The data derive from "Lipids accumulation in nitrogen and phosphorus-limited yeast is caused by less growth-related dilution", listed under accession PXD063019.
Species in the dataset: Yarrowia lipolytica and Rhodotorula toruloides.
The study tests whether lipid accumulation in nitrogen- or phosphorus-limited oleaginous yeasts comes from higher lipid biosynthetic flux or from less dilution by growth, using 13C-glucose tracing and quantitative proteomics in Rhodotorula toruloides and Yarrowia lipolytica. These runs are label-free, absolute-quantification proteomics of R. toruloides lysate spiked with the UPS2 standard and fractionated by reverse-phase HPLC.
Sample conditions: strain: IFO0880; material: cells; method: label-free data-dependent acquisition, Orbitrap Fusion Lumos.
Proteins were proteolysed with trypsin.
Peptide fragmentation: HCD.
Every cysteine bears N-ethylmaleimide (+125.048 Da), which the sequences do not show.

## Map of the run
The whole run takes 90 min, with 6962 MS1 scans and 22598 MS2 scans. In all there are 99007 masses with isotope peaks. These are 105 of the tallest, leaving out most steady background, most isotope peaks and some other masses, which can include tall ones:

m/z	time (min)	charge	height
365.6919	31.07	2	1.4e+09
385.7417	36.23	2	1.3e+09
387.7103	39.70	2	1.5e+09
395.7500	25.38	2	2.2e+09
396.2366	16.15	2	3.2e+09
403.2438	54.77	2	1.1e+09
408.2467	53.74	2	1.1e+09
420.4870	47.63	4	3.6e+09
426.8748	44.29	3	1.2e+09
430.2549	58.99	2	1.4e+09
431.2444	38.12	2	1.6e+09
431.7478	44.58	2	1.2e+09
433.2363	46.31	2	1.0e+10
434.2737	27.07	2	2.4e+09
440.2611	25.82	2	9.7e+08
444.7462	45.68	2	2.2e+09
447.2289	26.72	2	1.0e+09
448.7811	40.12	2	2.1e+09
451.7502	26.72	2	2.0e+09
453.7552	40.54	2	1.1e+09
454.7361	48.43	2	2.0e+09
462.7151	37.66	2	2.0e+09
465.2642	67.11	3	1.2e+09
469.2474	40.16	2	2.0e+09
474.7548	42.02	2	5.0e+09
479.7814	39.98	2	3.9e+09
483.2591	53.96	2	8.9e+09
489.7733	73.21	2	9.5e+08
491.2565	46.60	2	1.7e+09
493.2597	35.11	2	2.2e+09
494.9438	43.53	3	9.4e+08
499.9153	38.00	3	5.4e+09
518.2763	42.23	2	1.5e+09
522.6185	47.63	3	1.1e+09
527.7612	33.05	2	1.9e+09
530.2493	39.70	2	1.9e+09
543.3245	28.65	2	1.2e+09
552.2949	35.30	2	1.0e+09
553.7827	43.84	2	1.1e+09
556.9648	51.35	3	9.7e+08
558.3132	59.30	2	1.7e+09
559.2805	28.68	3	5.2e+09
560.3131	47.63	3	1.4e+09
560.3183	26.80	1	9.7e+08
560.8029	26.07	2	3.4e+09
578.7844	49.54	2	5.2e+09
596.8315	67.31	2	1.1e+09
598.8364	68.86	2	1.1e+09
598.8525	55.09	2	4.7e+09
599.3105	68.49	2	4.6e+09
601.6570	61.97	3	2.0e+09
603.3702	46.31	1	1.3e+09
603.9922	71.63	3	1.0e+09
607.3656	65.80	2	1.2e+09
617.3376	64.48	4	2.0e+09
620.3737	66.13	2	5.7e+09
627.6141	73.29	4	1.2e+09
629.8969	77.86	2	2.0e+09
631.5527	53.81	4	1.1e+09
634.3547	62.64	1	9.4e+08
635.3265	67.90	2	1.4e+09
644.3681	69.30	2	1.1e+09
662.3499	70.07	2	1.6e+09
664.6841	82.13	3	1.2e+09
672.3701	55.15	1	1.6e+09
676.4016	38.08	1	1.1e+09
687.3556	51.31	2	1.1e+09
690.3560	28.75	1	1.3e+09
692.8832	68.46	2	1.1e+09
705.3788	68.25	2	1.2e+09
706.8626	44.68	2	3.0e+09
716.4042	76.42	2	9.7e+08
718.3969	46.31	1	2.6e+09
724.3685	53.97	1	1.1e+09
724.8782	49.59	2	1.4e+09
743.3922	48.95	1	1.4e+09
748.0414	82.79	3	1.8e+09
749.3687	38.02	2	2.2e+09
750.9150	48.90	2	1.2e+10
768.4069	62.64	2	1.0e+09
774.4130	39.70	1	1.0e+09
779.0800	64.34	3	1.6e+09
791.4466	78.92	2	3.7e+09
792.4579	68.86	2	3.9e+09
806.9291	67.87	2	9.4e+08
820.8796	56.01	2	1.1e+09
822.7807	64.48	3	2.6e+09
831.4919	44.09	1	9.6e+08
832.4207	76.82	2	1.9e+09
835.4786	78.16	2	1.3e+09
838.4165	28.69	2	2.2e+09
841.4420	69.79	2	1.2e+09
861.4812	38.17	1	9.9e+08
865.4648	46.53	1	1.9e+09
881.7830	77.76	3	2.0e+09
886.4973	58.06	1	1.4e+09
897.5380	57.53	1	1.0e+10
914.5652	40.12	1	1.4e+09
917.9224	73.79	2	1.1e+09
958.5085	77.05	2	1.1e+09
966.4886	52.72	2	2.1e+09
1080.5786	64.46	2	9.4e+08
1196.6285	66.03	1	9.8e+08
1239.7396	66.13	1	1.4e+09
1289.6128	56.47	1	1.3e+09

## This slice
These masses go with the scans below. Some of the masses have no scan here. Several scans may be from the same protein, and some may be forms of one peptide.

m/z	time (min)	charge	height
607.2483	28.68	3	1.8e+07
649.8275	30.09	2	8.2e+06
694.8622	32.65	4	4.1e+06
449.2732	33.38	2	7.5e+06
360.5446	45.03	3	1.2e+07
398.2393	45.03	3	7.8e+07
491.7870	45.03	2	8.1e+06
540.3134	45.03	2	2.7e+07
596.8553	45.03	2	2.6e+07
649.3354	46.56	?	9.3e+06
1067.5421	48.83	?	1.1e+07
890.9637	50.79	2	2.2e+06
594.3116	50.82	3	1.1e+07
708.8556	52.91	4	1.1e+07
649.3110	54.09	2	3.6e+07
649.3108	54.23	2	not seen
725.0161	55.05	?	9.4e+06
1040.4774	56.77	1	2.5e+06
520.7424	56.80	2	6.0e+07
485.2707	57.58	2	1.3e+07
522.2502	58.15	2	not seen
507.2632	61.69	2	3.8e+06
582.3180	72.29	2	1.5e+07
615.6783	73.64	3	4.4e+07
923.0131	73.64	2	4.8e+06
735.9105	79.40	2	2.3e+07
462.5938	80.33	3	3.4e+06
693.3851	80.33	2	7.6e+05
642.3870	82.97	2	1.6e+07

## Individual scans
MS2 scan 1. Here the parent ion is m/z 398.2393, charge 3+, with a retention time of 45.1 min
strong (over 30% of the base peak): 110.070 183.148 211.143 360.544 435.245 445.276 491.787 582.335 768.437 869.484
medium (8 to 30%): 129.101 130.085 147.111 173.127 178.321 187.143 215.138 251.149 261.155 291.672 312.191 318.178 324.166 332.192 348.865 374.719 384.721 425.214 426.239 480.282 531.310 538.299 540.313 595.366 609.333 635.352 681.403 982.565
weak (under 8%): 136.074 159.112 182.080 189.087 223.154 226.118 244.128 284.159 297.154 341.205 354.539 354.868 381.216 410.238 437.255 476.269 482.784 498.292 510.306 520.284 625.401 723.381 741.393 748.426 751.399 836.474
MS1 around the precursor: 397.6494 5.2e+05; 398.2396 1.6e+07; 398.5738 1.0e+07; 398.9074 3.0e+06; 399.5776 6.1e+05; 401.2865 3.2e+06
First choice: LPLTSVHIANK
Confidence in the match: 99%
From: Prolyl endopeptidase (AAT19DRAFT_14232, A0A2T0AB22)
Labelled peaks: 110.070 [Imm-H], 129.101 [y1-H2O], 130.085 [y1-NH3], 147.111 [y1], 183.148 [a2], 187.143 [internal LT-CO], 189.087 [internal TS], 211.143 [b2], 215.138 [internal LT], 223.154 [internal HI-CO], 244.128 [y2-NH3], 251.149 [internal HI], 261.155 [y2], 291.672 [y5^2], 312.191 [internal PLT], 324.166 [internal SVH], 332.192 [y3], 341.205 [y6^2], 360.544 [y10^3], 374.719 [b7^2], 384.721 [y7^2], 425.214 [internal TSVH], 426.239 [y8-H2O^2], 435.245 [y8^2], 445.276 [y4], 482.784 [y9-H2O^2], 491.787 [y9^2], 498.292 [internal PLTSV], 531.310 [y10-H2O^2], 540.313 [y10^2], 582.335 [y5], 635.352 [internal PLTSVH], 681.403 [y6], 768.437 [y7], 869.484 [y8], 982.565 [y9]

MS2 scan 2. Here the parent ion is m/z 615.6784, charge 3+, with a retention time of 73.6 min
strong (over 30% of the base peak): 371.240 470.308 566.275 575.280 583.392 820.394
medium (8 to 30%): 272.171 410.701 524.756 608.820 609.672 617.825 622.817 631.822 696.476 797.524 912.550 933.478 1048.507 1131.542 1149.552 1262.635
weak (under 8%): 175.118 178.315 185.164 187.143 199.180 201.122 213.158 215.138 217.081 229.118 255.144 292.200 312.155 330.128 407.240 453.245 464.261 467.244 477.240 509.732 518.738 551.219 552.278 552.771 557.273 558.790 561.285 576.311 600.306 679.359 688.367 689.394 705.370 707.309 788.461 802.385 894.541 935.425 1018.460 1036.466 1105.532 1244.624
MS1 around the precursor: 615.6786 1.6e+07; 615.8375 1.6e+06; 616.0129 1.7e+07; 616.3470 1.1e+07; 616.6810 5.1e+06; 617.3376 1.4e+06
First choice: LGVHGPGSDIDTLLVVPR
Confidence in the match: 99%
From: Poly(A) polymerase (FGENESH: predicted gene_9.278, A0A0K3CPF2)
Labelled peaks: 175.118 [y1], 185.164 [internal LV-CO], 187.143 [internal TL-CO], 201.122 [internal DI-CO], 213.158 [internal LV], 215.138 [internal TL], 217.081 [internal DT], 229.118 [internal DI], 255.144 [y2-NH3], 272.171 [y2], 292.200 [y5^2], 371.240 [y3], 407.240 [b4], 410.701 [b9^2], 464.261 [b5], 467.244 [b10^2], 470.308 [y4], 524.756 [b11^2], 566.275 [b12-H2O^2], 575.280 [b12^2], 583.392 [y5], 609.672 [prec-H2O^3], 622.817 [b13-H2O^2], 631.822 [b13^2], 679.359 [b14-H2O^2], 688.367 [b14^2], 696.476 [y6], 705.370 [b8], 797.524 [y7], 802.385 [b9-H2O], 820.394 [b9], 894.541 [y8-H2O], 912.550 [y8], 933.478 [b10], 1048.507 [b11], 1131.542 [b12-H2O], 1149.552 [b12], 1244.624 [b13-H2O], 1262.635 [b13]

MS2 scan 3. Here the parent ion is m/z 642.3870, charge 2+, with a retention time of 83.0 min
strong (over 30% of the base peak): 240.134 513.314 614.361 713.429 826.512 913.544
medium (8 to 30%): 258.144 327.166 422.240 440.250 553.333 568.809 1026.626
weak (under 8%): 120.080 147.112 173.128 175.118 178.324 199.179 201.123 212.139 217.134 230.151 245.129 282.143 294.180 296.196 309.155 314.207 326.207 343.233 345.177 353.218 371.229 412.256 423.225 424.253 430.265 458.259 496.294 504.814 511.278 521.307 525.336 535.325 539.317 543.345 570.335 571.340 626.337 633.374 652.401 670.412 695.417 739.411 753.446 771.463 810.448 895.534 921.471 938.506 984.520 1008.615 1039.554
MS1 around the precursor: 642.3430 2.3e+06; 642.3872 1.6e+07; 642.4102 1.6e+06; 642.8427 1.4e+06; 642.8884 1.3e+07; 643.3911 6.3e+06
First choice: GSILSLVTPQLR
Confidence in the match: 99%
From: FGENESH: predicted gene_1.392 protein (FGENESH: predicted gene_1.392, A0A0K3CBL4)
Labelled peaks: 173.128 [internal SI-CO], 175.118 [y1], 201.123 [internal SI], 230.151 [a3], 240.134 [b3-H2O], 258.144 [b3], 296.196 [internal SIL-H2O], 309.155 [internal TPQ-H2O], 314.207 [internal SIL], 327.166 [internal TPQ], 343.233 [a4], 353.218 [b4-H2O], 371.229 [b4], 430.265 [a5], 440.250 [b5-H2O], 458.259 [b5], 504.814 [y9-H2O^2], 513.314 [y4], 543.345 [a6], 553.333 [b6-H2O], 571.340 [b6], 614.361 [y5], 652.401 [b7-H2O], 670.412 [b7], 695.417 [y6-H2O], 713.429 [y6], 753.446 [b8-H2O], 771.463 [b8], 826.512 [y7], 895.534 [y8-H2O], 913.544 [y8], 1008.615 [y9-H2O], 1026.626 [y9]

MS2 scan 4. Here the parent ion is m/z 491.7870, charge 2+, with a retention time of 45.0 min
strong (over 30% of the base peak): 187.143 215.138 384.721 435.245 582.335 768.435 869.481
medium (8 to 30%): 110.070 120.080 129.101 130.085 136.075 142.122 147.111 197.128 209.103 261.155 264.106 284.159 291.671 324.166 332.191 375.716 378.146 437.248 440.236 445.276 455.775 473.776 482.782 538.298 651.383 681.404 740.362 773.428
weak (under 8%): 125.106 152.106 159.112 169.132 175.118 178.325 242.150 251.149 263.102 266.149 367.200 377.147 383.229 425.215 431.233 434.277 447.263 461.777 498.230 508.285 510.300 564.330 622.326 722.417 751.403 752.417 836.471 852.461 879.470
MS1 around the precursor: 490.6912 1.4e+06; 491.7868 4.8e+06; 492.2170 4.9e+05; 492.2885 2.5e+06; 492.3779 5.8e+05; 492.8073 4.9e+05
Compared with scan 1, the neutral mass is about 210.14 Da lighter. The two peak together, so the shorter may have broken off the longer in the ion source. Recurring here: that scan's y4, y5, y5^2, y6, y7, y7^2, y8 and y8^2.
First choice: LTSVHIANK
Confidence in the match: 99%
From: Prolyl endopeptidase (AAT19DRAFT_14232, A0A2T0AB22)
Labelled peaks: 110.070 [Imm-H], 129.101 [y1-H2O], 130.085 [y1-NH3], 147.111 [y1], 187.143 [a2], 197.128 [b2-H2O], 215.138 [b2], 251.149 [internal HI], 261.155 [y2], 284.159 [b3-H2O], 291.671 [y5^2], 324.166 [internal SVH], 332.191 [y3], 375.716 [y7-H2O^2], 383.229 [b4-H2O], 384.721 [y7^2], 425.215 [internal TSVH], 435.245 [y8^2], 437.248 [internal SVHI], 445.276 [y4], 482.782 [prec-H2O^2], 510.300 [a5], 538.298 [b5], 582.335 [y5], 651.383 [b6], 681.404 [y6], 722.417 [b7], 751.403 [y7-NH3], 768.435 [y7], 852.461 [y8-NH3], 869.481 [y8]

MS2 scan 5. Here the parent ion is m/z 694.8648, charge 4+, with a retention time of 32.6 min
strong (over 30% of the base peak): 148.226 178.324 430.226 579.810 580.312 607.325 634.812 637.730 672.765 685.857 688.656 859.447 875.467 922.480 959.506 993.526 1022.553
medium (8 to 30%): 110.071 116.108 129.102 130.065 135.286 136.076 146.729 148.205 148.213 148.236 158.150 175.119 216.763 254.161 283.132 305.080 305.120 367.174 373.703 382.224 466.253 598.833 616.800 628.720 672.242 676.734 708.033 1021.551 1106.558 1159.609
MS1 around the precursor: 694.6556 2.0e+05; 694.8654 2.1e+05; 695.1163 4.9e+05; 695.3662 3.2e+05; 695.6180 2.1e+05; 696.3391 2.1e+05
First choice: RPQPQPSPAPRPPSQQPAPPQAQYR
Confidence in the match: 90%
From: BY PROTMAP: gi|472587293|gb|EMS24792.1| Rho guanyl-nucleotide exchange factor [Rhodosporidium toruloides NP11] gi|647401220|emb|CDR47302.1| RHTO0S14e01948g1_1 [Rhodosporidium toruloides] (FGENESH: predicted gene_2.580, A0A0K3CAI0)
Labelled peaks: 136.076 [Imm-Y], 175.119 [y1], 254.161 [b2], 382.224 [b3], 430.226 [y7^2], 607.325 [b5], 685.857 [y12^2], 859.447 [y7], 875.467 [b16^2], 959.506 [b9], 993.526 [y18^2]

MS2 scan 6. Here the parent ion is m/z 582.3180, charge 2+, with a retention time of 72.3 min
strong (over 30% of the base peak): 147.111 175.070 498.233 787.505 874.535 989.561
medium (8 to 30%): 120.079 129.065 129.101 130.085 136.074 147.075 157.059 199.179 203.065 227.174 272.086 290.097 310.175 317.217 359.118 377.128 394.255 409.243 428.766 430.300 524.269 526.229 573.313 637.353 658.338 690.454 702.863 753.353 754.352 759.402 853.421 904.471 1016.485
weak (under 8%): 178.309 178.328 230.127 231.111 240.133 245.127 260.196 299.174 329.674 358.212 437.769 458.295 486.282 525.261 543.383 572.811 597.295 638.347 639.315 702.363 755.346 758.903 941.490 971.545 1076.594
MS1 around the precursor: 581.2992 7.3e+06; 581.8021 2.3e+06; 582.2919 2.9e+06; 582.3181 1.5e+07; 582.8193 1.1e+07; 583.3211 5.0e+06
First choice: SSDSPFLLGLK
Confidence in the match: 99%
From: AGC/Akt protein kinase (FGENESH: predicted gene_6.376, A0A0K3CF61)
Labelled peaks: 120.079 [Imm-F], 129.101 [y1-H2O], 130.085 [y1-NH3], 147.075 [a2], 147.111 [y1], 157.059 [b2-H2O], 175.070 [b2], 199.179 [internal LL-CO], 203.065 [internal SD], 227.174 [internal LL], 245.127 [internal PF], 260.196 [y2], 272.086 [b3-H2O], 290.097 [b3], 317.217 [y3], 358.212 [internal PFL], 359.118 [b4-H2O], 377.128 [b4], 394.255 [y7^2], 428.766 [y8-H2O^2], 430.300 [y4], 437.769 [y8^2], 486.282 [y9-H2O^2], 543.383 [y5], 573.313 [prec-H2O^2], 690.454 [y6], 787.505 [y7], 874.535 [y8], 971.545 [y9-H2O], 989.561 [y9], 1076.594 [y10]

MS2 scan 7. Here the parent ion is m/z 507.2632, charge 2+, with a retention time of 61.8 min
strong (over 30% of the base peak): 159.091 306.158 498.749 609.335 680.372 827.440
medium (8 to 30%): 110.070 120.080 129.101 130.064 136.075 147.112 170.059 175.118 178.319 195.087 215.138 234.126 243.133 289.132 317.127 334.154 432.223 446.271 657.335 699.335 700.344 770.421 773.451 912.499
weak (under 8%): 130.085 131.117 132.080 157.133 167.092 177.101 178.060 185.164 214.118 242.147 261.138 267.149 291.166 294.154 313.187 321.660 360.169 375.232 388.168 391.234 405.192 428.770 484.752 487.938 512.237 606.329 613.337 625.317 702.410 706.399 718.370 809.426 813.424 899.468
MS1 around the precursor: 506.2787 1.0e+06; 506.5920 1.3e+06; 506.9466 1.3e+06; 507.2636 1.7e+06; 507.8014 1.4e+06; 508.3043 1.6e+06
First choice: WFAYALSR
Confidence in the match: 99%
From: Prolyl endopeptidase (AAT19DRAFT_14232, A0A2T0AB22)
Labelled peaks: 120.080 [Imm-F], 136.075 [Imm-Y], 159.091 [Imm-W], 175.118 [y1], 306.158 [a2], 334.154 [b2], 375.232 [y3], 405.192 [b3], 446.271 [y4], 498.749 [prec-NH3^2], 609.335 [y5], 680.372 [y6], 809.426 [y7-H2O], 827.440 [y7]

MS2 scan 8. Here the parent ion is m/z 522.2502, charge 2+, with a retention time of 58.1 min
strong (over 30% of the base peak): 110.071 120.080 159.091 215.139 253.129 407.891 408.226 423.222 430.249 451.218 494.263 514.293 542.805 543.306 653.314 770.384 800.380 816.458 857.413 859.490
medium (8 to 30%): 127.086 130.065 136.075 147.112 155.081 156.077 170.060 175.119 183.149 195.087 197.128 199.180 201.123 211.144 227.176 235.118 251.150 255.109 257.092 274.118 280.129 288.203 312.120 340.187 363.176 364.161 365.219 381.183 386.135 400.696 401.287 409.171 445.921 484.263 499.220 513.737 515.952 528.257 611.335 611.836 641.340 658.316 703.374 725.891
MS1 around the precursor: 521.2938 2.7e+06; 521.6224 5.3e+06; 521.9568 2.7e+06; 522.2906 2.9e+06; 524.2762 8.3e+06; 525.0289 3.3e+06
First choice: WSELFQPH
Confidence in the match: 99%
From: Poly(A) polymerase (FGENESH: predicted gene_9.278, A0A0K3CPF2)
Labelled peaks: 110.071 [Imm-H], 120.080 [Imm-F], 156.077 [y1], 159.091 [Imm-W], 235.118 [y2-H2O], 253.129 [y2], 274.118 [b2], 363.176 [y3-H2O], 364.161 [y3-NH3], 513.737 [prec-NH3^2], 528.257 [y4], 641.340 [y5], 770.384 [y6], 857.413 [y7]

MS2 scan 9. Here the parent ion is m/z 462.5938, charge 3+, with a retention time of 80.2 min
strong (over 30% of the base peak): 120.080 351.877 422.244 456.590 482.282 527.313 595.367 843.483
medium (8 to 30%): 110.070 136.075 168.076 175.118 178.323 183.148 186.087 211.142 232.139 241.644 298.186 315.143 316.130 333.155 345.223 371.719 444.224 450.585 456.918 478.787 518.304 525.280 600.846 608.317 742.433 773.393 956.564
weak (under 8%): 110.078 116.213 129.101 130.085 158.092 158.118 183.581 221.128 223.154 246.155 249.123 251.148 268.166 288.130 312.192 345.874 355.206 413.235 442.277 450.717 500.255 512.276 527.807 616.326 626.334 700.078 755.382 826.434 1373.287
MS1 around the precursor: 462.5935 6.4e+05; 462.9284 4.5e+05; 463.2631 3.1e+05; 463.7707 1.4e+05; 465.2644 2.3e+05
First choice: QGFPLTFIHLGR
Confidence in the match: 99%
From: BY PROTMAP: gi|472587293|gb|EMS24792.1| Rho guanyl-nucleotide exchange factor [Rhodosporidium toruloides NP11] gi|647401220|emb|CDR47302.1| RHTO0S14e01948g1_1 [Rhodosporidium toruloides] (FGENESH: predicted gene_2.580, A0A0K3CAI0)
Labelled peaks: 110.070 [Imm-H], 120.080 [Imm-F], 158.092 [a2], 168.076 [b2-H2O], 175.118 [y1], 183.148 [internal PL-CO], 186.087 [b2], 211.142 [internal PL], 221.128 [internal TF-CO], 223.154 [internal IH-CO], 232.139 [y2], 241.644 [y4^2], 249.123 [internal TF], 251.148 [internal IH], 298.186 [y5^2], 312.192 [internal PLT], 315.143 [b3-H2O], 316.130 [b3-NH3], 333.155 [b3], 345.223 [y3], 351.877 [y9^3], 371.719 [y6^2], 413.235 [y7-H2O^2], 422.244 [y7^2], 456.590 [prec-H2O^3], 456.918 [prec-NH3^3], 478.787 [y8^2], 482.282 [y4], 512.276 [b9-H2O^2], 518.304 [y9-H2O^2], 525.280 [b5-H2O], 527.313 [y9^2], 595.367 [y5], 600.846 [y10^2], 626.334 [b6-H2O], 742.433 [y6], 773.393 [b7-H2O], 843.483 [y7], 956.564 [y8]

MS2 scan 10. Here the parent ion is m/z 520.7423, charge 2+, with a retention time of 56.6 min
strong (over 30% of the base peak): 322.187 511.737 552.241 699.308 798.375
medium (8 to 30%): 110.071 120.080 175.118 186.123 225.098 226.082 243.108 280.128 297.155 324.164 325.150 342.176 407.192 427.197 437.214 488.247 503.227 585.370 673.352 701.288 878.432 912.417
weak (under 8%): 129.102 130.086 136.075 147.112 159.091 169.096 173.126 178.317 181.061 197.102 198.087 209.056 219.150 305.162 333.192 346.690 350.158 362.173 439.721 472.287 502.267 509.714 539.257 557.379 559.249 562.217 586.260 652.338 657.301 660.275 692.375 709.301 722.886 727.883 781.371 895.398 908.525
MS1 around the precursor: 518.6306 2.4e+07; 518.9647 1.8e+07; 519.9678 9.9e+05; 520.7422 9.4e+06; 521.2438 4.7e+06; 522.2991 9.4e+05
First choice: QNVFDDFR
Confidence in the match: 99%
From: Prolyl endopeptidase (AAT19DRAFT_14232, A0A2T0AB22)
Labelled peaks: 120.080 [Imm-F], 175.118 [y1], 225.098 [b2-H2O], 226.082 [b2-NH3], 243.108 [b2], 305.162 [y2-NH3], 322.187 [y2], 324.164 [b3-H2O], 325.150 [b3-NH3], 342.176 [b3], 350.158 [y5^2], 362.173 [internal VFD], 437.214 [y3], 511.737 [prec-H2O^2], 552.241 [y4], 586.260 [b5-H2O], 699.308 [y5], 701.288 [b6-H2O], 798.375 [y6], 895.398 [y7-NH3], 912.417 [y7]
Likely also present: RTLTIPPELGYGSR (3+, m/z 520.62): 472.287 [b4], 539.257 [y5], 585.370 [b5], 652.338 [y6], 878.432 [y8]

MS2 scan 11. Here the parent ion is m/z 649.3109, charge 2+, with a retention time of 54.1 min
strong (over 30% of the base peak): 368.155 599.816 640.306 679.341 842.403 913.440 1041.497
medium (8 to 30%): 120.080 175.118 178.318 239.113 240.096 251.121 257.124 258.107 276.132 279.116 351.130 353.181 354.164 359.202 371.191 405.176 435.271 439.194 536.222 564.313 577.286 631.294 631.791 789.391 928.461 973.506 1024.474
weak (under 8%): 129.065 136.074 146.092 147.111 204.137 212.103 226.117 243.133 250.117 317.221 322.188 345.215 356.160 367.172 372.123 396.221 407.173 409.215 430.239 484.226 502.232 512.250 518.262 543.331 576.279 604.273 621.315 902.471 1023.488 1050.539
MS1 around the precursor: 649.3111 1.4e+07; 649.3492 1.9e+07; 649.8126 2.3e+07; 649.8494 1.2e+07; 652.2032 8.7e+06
First choice: QQQAYDELFR
Confidence in the match: 99%
From: BY PROTMAP: gi|472587293|gb|EMS24792.1| Rho guanyl-nucleotide exchange factor [Rhodosporidium toruloides NP11] gi|647401220|emb|CDR47302.1| RHTO0S14e01948g1_1 [Rhodosporidium toruloides] (FGENESH: predicted gene_2.580, A0A0K3CAI0)
Labelled peaks: 120.080 [Imm-F], 136.074 [Imm-Y], 175.118 [y1], 239.113 [b2-H2O], 240.096 [b2-NH3], 243.133 [internal EL], 257.124 [b2], 322.188 [y2], 367.172 [b3-H2O], 368.155 [b3-NH3], 435.271 [y3], 439.194 [b4-NH3], 512.250 [y8-H2O^2], 564.313 [y4], 576.279 [y9-H2O^2], 640.306 [prec-H2O^2], 679.341 [y5], 842.403 [y6], 913.440 [y7], 1023.488 [y8-H2O], 1024.474 [y8-NH3], 1041.497 [y8]

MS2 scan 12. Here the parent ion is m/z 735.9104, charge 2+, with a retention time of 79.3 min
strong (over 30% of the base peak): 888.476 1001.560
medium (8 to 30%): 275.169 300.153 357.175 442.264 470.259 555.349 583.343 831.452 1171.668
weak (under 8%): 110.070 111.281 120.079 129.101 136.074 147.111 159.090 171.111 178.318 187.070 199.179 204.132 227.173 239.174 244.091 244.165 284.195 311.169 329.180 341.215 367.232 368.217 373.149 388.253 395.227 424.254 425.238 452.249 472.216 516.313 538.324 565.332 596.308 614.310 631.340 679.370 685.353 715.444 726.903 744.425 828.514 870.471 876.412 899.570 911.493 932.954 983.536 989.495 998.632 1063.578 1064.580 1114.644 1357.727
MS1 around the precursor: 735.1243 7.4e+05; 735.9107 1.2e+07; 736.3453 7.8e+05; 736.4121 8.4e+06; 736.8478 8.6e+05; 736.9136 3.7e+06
First choice: LGEGLIGSIDQIAGK
Confidence in the match: 99%
From: Prolyl endopeptidase (AAT19DRAFT_14232, A0A2T0AB22)
Labelled peaks: 129.101 [y1-H2O], 147.111 [y1], 171.111 [b2], 187.070 [internal GE], 199.179 [internal LI-CO], 204.132 [y2], 227.173 [internal LI], 244.091 [internal DQ], 275.169 [y3], 284.195 [internal GLI], 300.153 [b3], 329.180 [a4], 341.215 [internal GLIG], 357.175 [b4], 388.253 [y4], 442.264 [a5], 452.249 [b5-H2O], 470.259 [b5], 516.313 [y5], 555.349 [a6], 565.332 [b6-H2O], 583.343 [b6], 614.310 [y6-NH3], 631.340 [y6], 679.370 [y14^2], 726.903 [prec-H2O^2], 744.425 [y7], 831.452 [y8], 870.471 [y9-H2O], 888.476 [y9], 983.536 [y10-H2O], 1001.560 [y10], 1114.644 [y11], 1171.668 [y12], 1357.727 [y14]

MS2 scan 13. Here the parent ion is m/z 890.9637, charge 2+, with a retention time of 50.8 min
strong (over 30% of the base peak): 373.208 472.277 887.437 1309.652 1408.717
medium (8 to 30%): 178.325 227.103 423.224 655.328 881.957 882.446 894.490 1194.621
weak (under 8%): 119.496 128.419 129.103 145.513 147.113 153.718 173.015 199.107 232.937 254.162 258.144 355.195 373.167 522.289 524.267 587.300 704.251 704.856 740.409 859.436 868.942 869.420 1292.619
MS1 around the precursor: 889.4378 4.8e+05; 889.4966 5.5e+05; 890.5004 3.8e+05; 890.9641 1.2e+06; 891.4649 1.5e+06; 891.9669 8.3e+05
First choice: RPFGEGAATPPLDVPEK
Confidence in the match: 90%
From: BY PROTMAP: gi|472584891|gb|EMS22466.1| Immunoglobulin E-set domain protein [Rhodosporidium toruloides NP11] gi|647400974|emb|CDR46876.1| RHTO0S13e02828g1_1 [Rhodosporidium toruloides] (FGENESH: predicted gene_18.10, A0A0K3CR71)
Labelled peaks: 129.103 [y1-H2O], 147.113 [y1], 199.107 [internal TP], 227.103 [internal PE], 254.162 [b2], 258.144 [y2-H2O], 355.195 [y3-H2O], 373.208 [y3], 423.224 [internal PPLD], 472.277 [y4], 522.289 [internal PPLDV], 587.300 [b5], 655.328 [b13^2], 704.856 [b14^2], 859.436 [a9], 869.420 [b9-H2O], 881.957 [prec-H2O^2], 882.446 [prec-NH3^2], 887.437 [b9], 894.490 [y8], 1194.621 [b12], 1292.619 [b13-NH3], 1309.652 [b13], 1408.717 [b14]

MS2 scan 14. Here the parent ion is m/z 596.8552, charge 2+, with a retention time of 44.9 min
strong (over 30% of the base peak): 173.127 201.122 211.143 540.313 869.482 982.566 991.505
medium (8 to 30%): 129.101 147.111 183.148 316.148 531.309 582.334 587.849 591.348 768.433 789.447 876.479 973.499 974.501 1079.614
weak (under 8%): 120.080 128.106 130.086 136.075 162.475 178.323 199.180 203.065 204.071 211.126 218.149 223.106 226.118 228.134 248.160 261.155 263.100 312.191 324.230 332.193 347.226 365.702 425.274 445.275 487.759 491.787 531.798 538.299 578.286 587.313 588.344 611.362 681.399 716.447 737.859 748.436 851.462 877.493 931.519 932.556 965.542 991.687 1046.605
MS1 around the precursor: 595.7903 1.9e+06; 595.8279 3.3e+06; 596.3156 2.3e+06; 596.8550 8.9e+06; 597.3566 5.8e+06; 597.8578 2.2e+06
The same neutral mass as scan 1, at another charge and at about the same time. The peaks in common include scan 1's y4, y5, y6, y7, y8, y9, y9^2 and y10^2.
First choice: LPLTSVHIANK
Confidence in the match: 99%
From: Prolyl endopeptidase (AAT19DRAFT_14232, A0A2T0AB22)
Labelled peaks: 129.101 [y1-H2O], 130.086 [y1-NH3], 147.111 [y1], 183.148 [a2], 211.143 [b2], 261.155 [y2], 312.191 [internal PLT], 324.230 [b3], 332.193 [y3], 425.274 [b4], 445.275 [y4], 491.787 [y9^2], 531.309 [y10-H2O^2], 531.798 [y10-NH3^2], 540.313 [y10^2], 582.334 [y5], 587.849 [prec-H2O^2], 588.344 [prec-NH3^2], 681.399 [y6], 748.436 [b7], 768.433 [y7], 851.462 [y8-H2O], 869.482 [y8], 932.556 [b9], 965.542 [y9-NH3], 982.566 [y9], 1046.605 [b10], 1079.614 [y10]
Likely also present: TVDSPTPFVTK (2+, m/z 596.32): 201.122 [b2], 248.160 [y2], 316.148 [b3], 347.226 [y3], 591.348 [y5], 789.447 [y7], 876.479 [y8], 991.505 [y9]

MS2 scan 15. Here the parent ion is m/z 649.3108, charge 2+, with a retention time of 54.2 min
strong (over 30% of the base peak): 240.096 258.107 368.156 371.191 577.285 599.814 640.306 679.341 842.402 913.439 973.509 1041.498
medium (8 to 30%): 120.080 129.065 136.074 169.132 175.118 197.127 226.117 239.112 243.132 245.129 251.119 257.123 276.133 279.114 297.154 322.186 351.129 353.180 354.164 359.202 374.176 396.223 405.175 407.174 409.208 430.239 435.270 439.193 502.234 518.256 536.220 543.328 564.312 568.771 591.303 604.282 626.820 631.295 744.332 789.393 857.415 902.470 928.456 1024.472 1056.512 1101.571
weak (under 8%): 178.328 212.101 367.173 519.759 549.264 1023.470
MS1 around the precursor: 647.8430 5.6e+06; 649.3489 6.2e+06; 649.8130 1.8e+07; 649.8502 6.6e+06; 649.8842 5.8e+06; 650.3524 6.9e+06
Same precursor as scan 11 and at about the same time. Recurring here: scan 11's y1, y2, y3, y4, y5, y6, y7 and y8.
First choice: QQQAYDELFR
Confidence in the match: 99%
From: BY PROTMAP: gi|472587293|gb|EMS24792.1| Rho guanyl-nucleotide exchange factor [Rhodosporidium toruloides NP11] gi|647401220|emb|CDR47302.1| RHTO0S14e01948g1_1 [Rhodosporidium toruloides] (FGENESH: predicted gene_2.580, A0A0K3CAI0)
Labelled peaks: 120.080 [Imm-F], 136.074 [Imm-Y], 175.118 [y1], 239.112 [b2-H2O], 240.096 [b2-NH3], 243.132 [internal EL], 257.123 [b2], 322.186 [y2], 367.173 [b3-H2O], 368.156 [b3-NH3], 435.270 [y3], 439.193 [b4-NH3], 564.312 [y4], 640.306 [prec-H2O^2], 679.341 [y5], 842.402 [y6], 913.439 [y7], 1024.472 [y8-NH3], 1041.498 [y8]

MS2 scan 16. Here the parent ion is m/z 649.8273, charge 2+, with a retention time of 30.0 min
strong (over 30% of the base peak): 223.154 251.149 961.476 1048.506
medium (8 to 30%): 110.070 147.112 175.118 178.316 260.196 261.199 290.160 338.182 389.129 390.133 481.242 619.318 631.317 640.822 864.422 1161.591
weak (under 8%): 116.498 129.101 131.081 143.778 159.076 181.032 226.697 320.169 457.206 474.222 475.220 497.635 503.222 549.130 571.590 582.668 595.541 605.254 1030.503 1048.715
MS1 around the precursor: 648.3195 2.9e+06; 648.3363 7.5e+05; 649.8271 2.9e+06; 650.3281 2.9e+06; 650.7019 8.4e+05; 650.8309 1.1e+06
First choice: HLSPPSSASRPY
Confidence in the match: 90%
From: AGC/Akt protein kinase (FGENESH: predicted gene_6.376, A0A0K3CF61)
Labelled peaks: 110.070 [Imm-H], 131.081 [internal SA-CO], 159.076 [internal SA], 223.154 [a2], 251.149 [b2], 320.169 [b3-H2O], 338.182 [b3], 481.242 [y9^2], 619.318 [b6], 640.822 [prec-H2O^2], 864.422 [b9], 961.476 [y9], 1030.503 [y10-H2O], 1048.506 [y10], 1161.591 [y11]

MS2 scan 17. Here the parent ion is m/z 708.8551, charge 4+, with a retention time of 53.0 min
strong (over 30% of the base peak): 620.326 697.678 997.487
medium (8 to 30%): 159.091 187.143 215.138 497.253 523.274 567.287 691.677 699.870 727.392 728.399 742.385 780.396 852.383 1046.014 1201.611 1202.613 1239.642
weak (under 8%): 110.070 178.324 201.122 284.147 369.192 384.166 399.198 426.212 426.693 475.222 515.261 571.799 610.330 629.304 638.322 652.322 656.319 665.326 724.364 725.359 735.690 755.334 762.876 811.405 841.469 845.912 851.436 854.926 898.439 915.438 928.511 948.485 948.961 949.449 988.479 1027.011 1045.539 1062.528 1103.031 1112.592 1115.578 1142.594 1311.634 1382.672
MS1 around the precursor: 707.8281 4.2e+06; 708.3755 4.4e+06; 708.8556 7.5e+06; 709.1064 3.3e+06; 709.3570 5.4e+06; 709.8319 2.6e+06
First choice: LSWGALNPPTSSSSAHPPPPAAAAPAHDK
Confidence in the match: 99%
From: BY PROTMAP: gi|472586274|gb|EMS23802.1| heat shock transcription factor [Rhodosporidium toruloides NP11] gi|647397640|emb|CDR40844.1| RHTO0S05e07866g1_1 [Rhodosporidium toruloides] (FGENESH: predicted gene_12.184, A0A0K3CMF8)
Labelled peaks: 110.070 [Imm-H], 159.091 [Imm-W], 201.122 [b2], 284.147 [y5^2], 369.192 [b3-H2O], 399.198 [y3], 426.212 [b4-H2O], 497.253 [b5-H2O], 515.261 [b5], 523.274 [y11^2], 567.287 [y5], 571.799 [y12^2], 610.330 [b6-H2O], 620.326 [y13^2], 638.322 [y6], 665.326 [y21^3], 697.678 [y22^3], 725.359 [b7-NH3], 735.690 [y23^3], 742.385 [b7], 780.396 [y8], 811.405 [y17^2], 845.912 [b17^2], 851.436 [y9], 854.926 [y18^2], 898.439 [y19^2], 948.485 [y10], 948.961 [y20^2], 988.479 [y21-H2O^2], 997.487 [y21^2], 1027.011 [b21^2], 1045.539 [y11], 1046.014 [y22^2], 1062.528 [b22^2], 1103.031 [y23^2], 1142.594 [y12], 1239.642 [y13]

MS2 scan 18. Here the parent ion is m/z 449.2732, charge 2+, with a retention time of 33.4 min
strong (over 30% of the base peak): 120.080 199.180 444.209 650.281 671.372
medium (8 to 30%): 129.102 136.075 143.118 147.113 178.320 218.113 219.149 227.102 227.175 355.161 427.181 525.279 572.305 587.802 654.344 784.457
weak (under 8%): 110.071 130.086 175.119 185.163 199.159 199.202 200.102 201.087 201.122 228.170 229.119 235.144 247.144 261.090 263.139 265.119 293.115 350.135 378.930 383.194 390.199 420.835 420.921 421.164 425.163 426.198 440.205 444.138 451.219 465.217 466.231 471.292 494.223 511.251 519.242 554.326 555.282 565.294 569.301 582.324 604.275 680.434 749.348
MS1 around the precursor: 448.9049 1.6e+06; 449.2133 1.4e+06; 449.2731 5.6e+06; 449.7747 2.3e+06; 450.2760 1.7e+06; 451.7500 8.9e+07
First choice: LIVKPEQA
Confidence in the match: 99%
From: FGENESH: predicted gene_1.392 protein (FGENESH: predicted gene_1.392, A0A0K3CBL4)
Labelled peaks: 199.180 [a2], 200.102 [y2-H2O], 201.087 [y2-NH3], 218.113 [y2], 227.102 [internal PE], 227.175 [b2], 228.170 [internal VK], 355.161 [internal PEQ], 426.198 [y4-H2O], 427.181 [y4-NH3], 444.209 [y4], 555.282 [y5-NH3], 572.305 [y5], 654.344 [y6-NH3], 671.372 [y6], 680.434 [b6], 784.457 [y7]

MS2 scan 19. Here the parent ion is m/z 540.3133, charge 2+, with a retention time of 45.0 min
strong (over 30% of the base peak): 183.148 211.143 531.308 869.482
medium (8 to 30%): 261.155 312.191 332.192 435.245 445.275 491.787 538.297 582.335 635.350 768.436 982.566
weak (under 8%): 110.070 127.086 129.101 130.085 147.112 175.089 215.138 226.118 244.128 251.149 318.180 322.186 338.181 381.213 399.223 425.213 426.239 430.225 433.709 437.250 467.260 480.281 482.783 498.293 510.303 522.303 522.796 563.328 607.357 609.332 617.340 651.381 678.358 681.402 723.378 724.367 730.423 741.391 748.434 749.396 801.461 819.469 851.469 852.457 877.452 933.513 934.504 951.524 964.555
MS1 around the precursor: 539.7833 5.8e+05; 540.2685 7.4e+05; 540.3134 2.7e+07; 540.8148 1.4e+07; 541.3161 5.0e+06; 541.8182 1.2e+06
Compared with scan 4, the neutral mass is about 97.05 Da heavier. The two peak together, so the shorter may have broken off the longer in the ion source. The peaks in common include scan 4's y2, y3, y4, y5, y6, y7, y8 and y8^2. Shifted by that mass: scan 4's b2 to 312.191 (b3 here), b5 to 635.350 (b6 here), b6 to 748.434 (b7 here), b7 to 819.469 (b8 here).
First choice: PLTSVHIANK
Confidence in the match: 99%
From: Prolyl endopeptidase (AAT19DRAFT_14232, A0A2T0AB22)
Labelled peaks: 110.070 [Imm-H], 129.101 [y1-H2O], 130.085 [y1-NH3], 147.112 [y1], 183.148 [a2], 211.143 [b2], 215.138 [internal LT], 244.128 [y2-NH3], 251.149 [internal HI], 261.155 [y2], 312.191 [b3], 318.180 [b6^2], 322.186 [internal HIA], 332.192 [y3], 381.213 [b4-H2O], 399.223 [b4], 425.213 [internal TSVH], 426.239 [y8-H2O^2], 435.245 [y8^2], 437.250 [internal SVHI], 445.275 [y4], 467.260 [b9^2], 480.281 [b5-H2O], 482.783 [y9-H2O^2], 491.787 [y9^2], 498.293 [b5], 531.308 [prec-H2O^2], 582.335 [y5], 607.357 [a6], 617.340 [b6-H2O], 635.350 [b6], 681.402 [y6], 730.423 [b7-H2O], 748.434 [b7], 768.436 [y7], 801.461 [b8-H2O], 819.469 [b8], 851.469 [y8-H2O], 852.457 [y8-NH3], 869.482 [y8], 933.513 [b9], 964.555 [y9-H2O], 982.566 [y9]

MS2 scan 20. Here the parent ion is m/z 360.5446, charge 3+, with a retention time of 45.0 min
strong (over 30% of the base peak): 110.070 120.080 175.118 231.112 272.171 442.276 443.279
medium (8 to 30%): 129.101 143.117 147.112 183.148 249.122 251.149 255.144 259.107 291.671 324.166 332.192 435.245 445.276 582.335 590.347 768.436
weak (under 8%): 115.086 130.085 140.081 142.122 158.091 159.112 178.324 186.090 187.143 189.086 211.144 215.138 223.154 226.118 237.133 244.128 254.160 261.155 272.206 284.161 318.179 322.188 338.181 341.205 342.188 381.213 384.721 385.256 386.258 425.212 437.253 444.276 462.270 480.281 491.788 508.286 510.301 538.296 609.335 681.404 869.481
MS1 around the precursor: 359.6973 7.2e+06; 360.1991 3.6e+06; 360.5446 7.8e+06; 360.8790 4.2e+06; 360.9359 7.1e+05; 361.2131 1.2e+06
Same neutral mass as scan 19, in a different charge state and at about the same time. The peaks in common include scan 19's y3, y4, y5, y6, y7, y8, y8^2 and y9^2.
First choice: PLTSVHIANK
Confidence in the match: 99%
From: Prolyl endopeptidase (AAT19DRAFT_14232, A0A2T0AB22)
Labelled peaks: 110.070 [Imm-H], 129.101 [y1-H2O], 130.085 [y1-NH3], 147.112 [y1], 183.148 [a2], 211.144 [b2], 244.128 [y2-NH3], 261.155 [y2], 291.671 [y5^2], 318.179 [b6^2], 322.188 [internal HIA], 324.166 [internal SVH], 332.192 [y3], 341.205 [y6^2], 381.213 [b4-H2O], 384.721 [y7^2], 425.212 [internal TSVH], 435.245 [y8^2], 437.253 [internal SVHI], 445.276 [y4], 480.281 [b5-H2O], 491.788 [y9^2], 582.335 [y5], 681.404 [y6], 768.436 [y7], 869.481 [y8]

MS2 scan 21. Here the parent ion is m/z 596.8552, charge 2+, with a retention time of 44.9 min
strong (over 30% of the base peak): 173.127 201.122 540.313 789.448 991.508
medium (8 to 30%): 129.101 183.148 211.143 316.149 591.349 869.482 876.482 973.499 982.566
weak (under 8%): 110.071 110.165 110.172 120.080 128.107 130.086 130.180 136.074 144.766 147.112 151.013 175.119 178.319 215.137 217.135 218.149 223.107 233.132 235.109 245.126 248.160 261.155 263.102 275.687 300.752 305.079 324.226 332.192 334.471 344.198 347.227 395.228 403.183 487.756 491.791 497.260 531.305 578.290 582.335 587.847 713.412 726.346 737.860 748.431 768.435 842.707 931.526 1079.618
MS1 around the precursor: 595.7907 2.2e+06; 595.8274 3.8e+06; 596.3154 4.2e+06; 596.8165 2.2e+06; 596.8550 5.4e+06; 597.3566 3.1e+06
Same precursor as scan 14 and at about the same time. Shared peaks include scan 14's y3, y5, y7, y8, y9, y9^2, y10 and y10^2.
First choice: LPLTSVHIANK
Confidence in the match: 99%
From: Prolyl endopeptidase (AAT19DRAFT_14232, A0A2T0AB22)
Labelled peaks: 110.071 [Imm-H], 129.101 [y1-H2O], 130.086 [y1-NH3], 147.112 [y1], 183.148 [a2], 211.143 [b2], 261.155 [y2], 324.226 [b3], 332.192 [y3], 491.791 [y9^2], 531.305 [y10-H2O^2], 540.313 [y10^2], 582.335 [y5], 587.847 [prec-H2O^2], 748.431 [b7], 768.435 [y7], 869.482 [y8], 982.566 [y9], 1079.618 [y10]
Likely also present: TVDSPTPFVTK (2+, m/z 596.32): 201.122 [b2], 248.160 [y2], 316.149 [b3], 347.227 [y3], 403.183 [b4], 591.349 [y5], 789.448 [y7], 876.482 [y8], 991.508 [y9]

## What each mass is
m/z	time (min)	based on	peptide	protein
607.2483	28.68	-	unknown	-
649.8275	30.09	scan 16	HLSPPSSASRPY	AGC/Akt protein kinase (A0A0K3CF61)
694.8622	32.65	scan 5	RPQPQPSPAPRPPSQQPAPPQAQYR	BY PROTMAP: gi|472587293|gb|EMS24792.1| Rho guanyl-nucleotide exchange factor [Rhodosporidium toruloides NP11] gi|647401220|emb|CDR47302.1| RHTO0S14e01948g1_1 [Rhodosporidium toruloides] (A0A0K3CAI0)
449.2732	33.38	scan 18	LIVKPEQA	FGENESH: predicted gene_1.392 protein (A0A0K3CBL4)
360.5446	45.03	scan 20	PLTSVHIANK	Prolyl endopeptidase (A0A2T0AB22)
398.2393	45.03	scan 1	LPLTSVHIANK	Prolyl endopeptidase (A0A2T0AB22)
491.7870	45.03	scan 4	LTSVHIANK	Prolyl endopeptidase (A0A2T0AB22)
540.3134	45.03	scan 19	PLTSVHIANK	Prolyl endopeptidase (A0A2T0AB22)
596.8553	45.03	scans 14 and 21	LPLTSVHIANK	Prolyl endopeptidase (A0A2T0AB22)
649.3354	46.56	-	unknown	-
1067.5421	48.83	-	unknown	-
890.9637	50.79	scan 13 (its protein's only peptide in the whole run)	RPFGEGAATPPLDVPEK	BY PROTMAP: gi|472584891|gb|EMS22466.1| Immunoglobulin E-set domain protein [Rhodosporidium toruloides NP11] gi|647400974|emb|CDR46876.1| RHTO0S13e02828g1_1 [Rhodosporidium toruloides] (A0A0K3CR71) (rests on one peptide)
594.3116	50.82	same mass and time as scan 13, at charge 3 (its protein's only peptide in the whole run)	RPFGEGAATPPLDVPEK	BY PROTMAP: gi|472584891|gb|EMS22466.1| Immunoglobulin E-set domain protein [Rhodosporidium toruloides NP11] gi|647400974|emb|CDR46876.1| RHTO0S13e02828g1_1 [Rhodosporidium toruloides] (A0A0K3CR71) (rests on one peptide)
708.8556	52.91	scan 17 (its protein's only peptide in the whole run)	LSWGALNPPTSSSSAHPPPPAAAAPAHDK	BY PROTMAP: gi|472586274|gb|EMS23802.1| heat shock transcription factor [Rhodosporidium toruloides NP11] gi|647397640|emb|CDR40844.1| RHTO0S05e07866g1_1 [Rhodosporidium toruloides] (A0A0K3CMF8) (rests on one peptide)
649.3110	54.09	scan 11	QQQAYDELFR	BY PROTMAP: gi|472587293|gb|EMS24792.1| Rho guanyl-nucleotide exchange factor [Rhodosporidium toruloides NP11] gi|647401220|emb|CDR47302.1| RHTO0S14e01948g1_1 [Rhodosporidium toruloides] (A0A0K3CAI0)
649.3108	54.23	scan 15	QQQAYDELFR	BY PROTMAP: gi|472587293|gb|EMS24792.1| Rho guanyl-nucleotide exchange factor [Rhodosporidium toruloides NP11] gi|647401220|emb|CDR47302.1| RHTO0S14e01948g1_1 [Rhodosporidium toruloides] (A0A0K3CAI0)
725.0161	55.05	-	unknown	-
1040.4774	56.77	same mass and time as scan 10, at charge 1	QNVFDDFR	Prolyl endopeptidase (A0A2T0AB22)
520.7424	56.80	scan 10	QNVFDDFR	Prolyl endopeptidase (A0A2T0AB22)
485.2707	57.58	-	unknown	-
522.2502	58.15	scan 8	WSELFQPH	Poly(A) polymerase (A0A0K3CPF2)
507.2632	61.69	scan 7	WFAYALSR	Prolyl endopeptidase (A0A2T0AB22)
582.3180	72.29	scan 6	SSDSPFLLGLK	AGC/Akt protein kinase (A0A0K3CF61)
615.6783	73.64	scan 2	LGVHGPGSDIDTLLVVPR	Poly(A) polymerase (A0A0K3CPF2)
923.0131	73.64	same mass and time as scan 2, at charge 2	LGVHGPGSDIDTLLVVPR	Poly(A) polymerase (A0A0K3CPF2)
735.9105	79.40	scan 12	LGEGLIGSIDQIAGK	Prolyl endopeptidase (A0A2T0AB22)
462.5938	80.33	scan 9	QGFPLTFIHLGR	BY PROTMAP: gi|472587293|gb|EMS24792.1| Rho guanyl-nucleotide exchange factor [Rhodosporidium toruloides NP11] gi|647401220|emb|CDR47302.1| RHTO0S14e01948g1_1 [Rhodosporidium toruloides] (A0A0K3CAI0)
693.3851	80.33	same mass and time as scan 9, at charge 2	QGFPLTFIHLGR	BY PROTMAP: gi|472587293|gb|EMS24792.1| Rho guanyl-nucleotide exchange factor [Rhodosporidium toruloides NP11] gi|647401220|emb|CDR47302.1| RHTO0S14e01948g1_1 [Rhodosporidium toruloides] (A0A0K3CAI0)
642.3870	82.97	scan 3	GSILSLVTPQLR	FGENESH: predicted gene_1.392 protein (A0A0K3CBL4)

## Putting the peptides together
- Scans 1, 4, 7, 10, 12, 14, 19, 20 and 21: 6 peptides of Prolyl endopeptidase (AAT19DRAFT_14232, A0A2T0AB22). These scans cover residues 205-212, 421-431, 460-474 and 616-623 of its 796 residues.
- Scans 2 and 8: 2 peptides of Poly(A) polymerase (FGENESH: predicted gene_9.278, A0A0K3CPF2). These scans cover residues 91-108 and 364-371 of its 703 residues.
- Scans 3 and 18: 2 peptides of FGENESH: predicted gene_1.392 protein (FGENESH: predicted gene_1.392, A0A0K3CBL4). These scans cover residues 272-283 and 366-373 of its 395 residues.
- Scans 5, 9, 11 and 15: 3 peptides of BY PROTMAP: gi|472587293|gb|EMS24792.1| Rho guanyl-nucleotide exchange factor [Rhodosporidium toruloides NP11] gi|647401220|emb|CDR47302.1| RHTO0S14e01948g1_1 [Rhodosporidium toruloides] (FGENESH: predicted gene_2.580, A0A0K3CAI0). These scans cover residues 11-45 and 1132-1143 of its 1547 residues.
- Scans 6 and 16: 2 peptides of AGC/Akt protein kinase (FGENESH: predicted gene_6.376, A0A0K3CF61). These scans cover residues 119-130 and 449-459 of its 815 residues.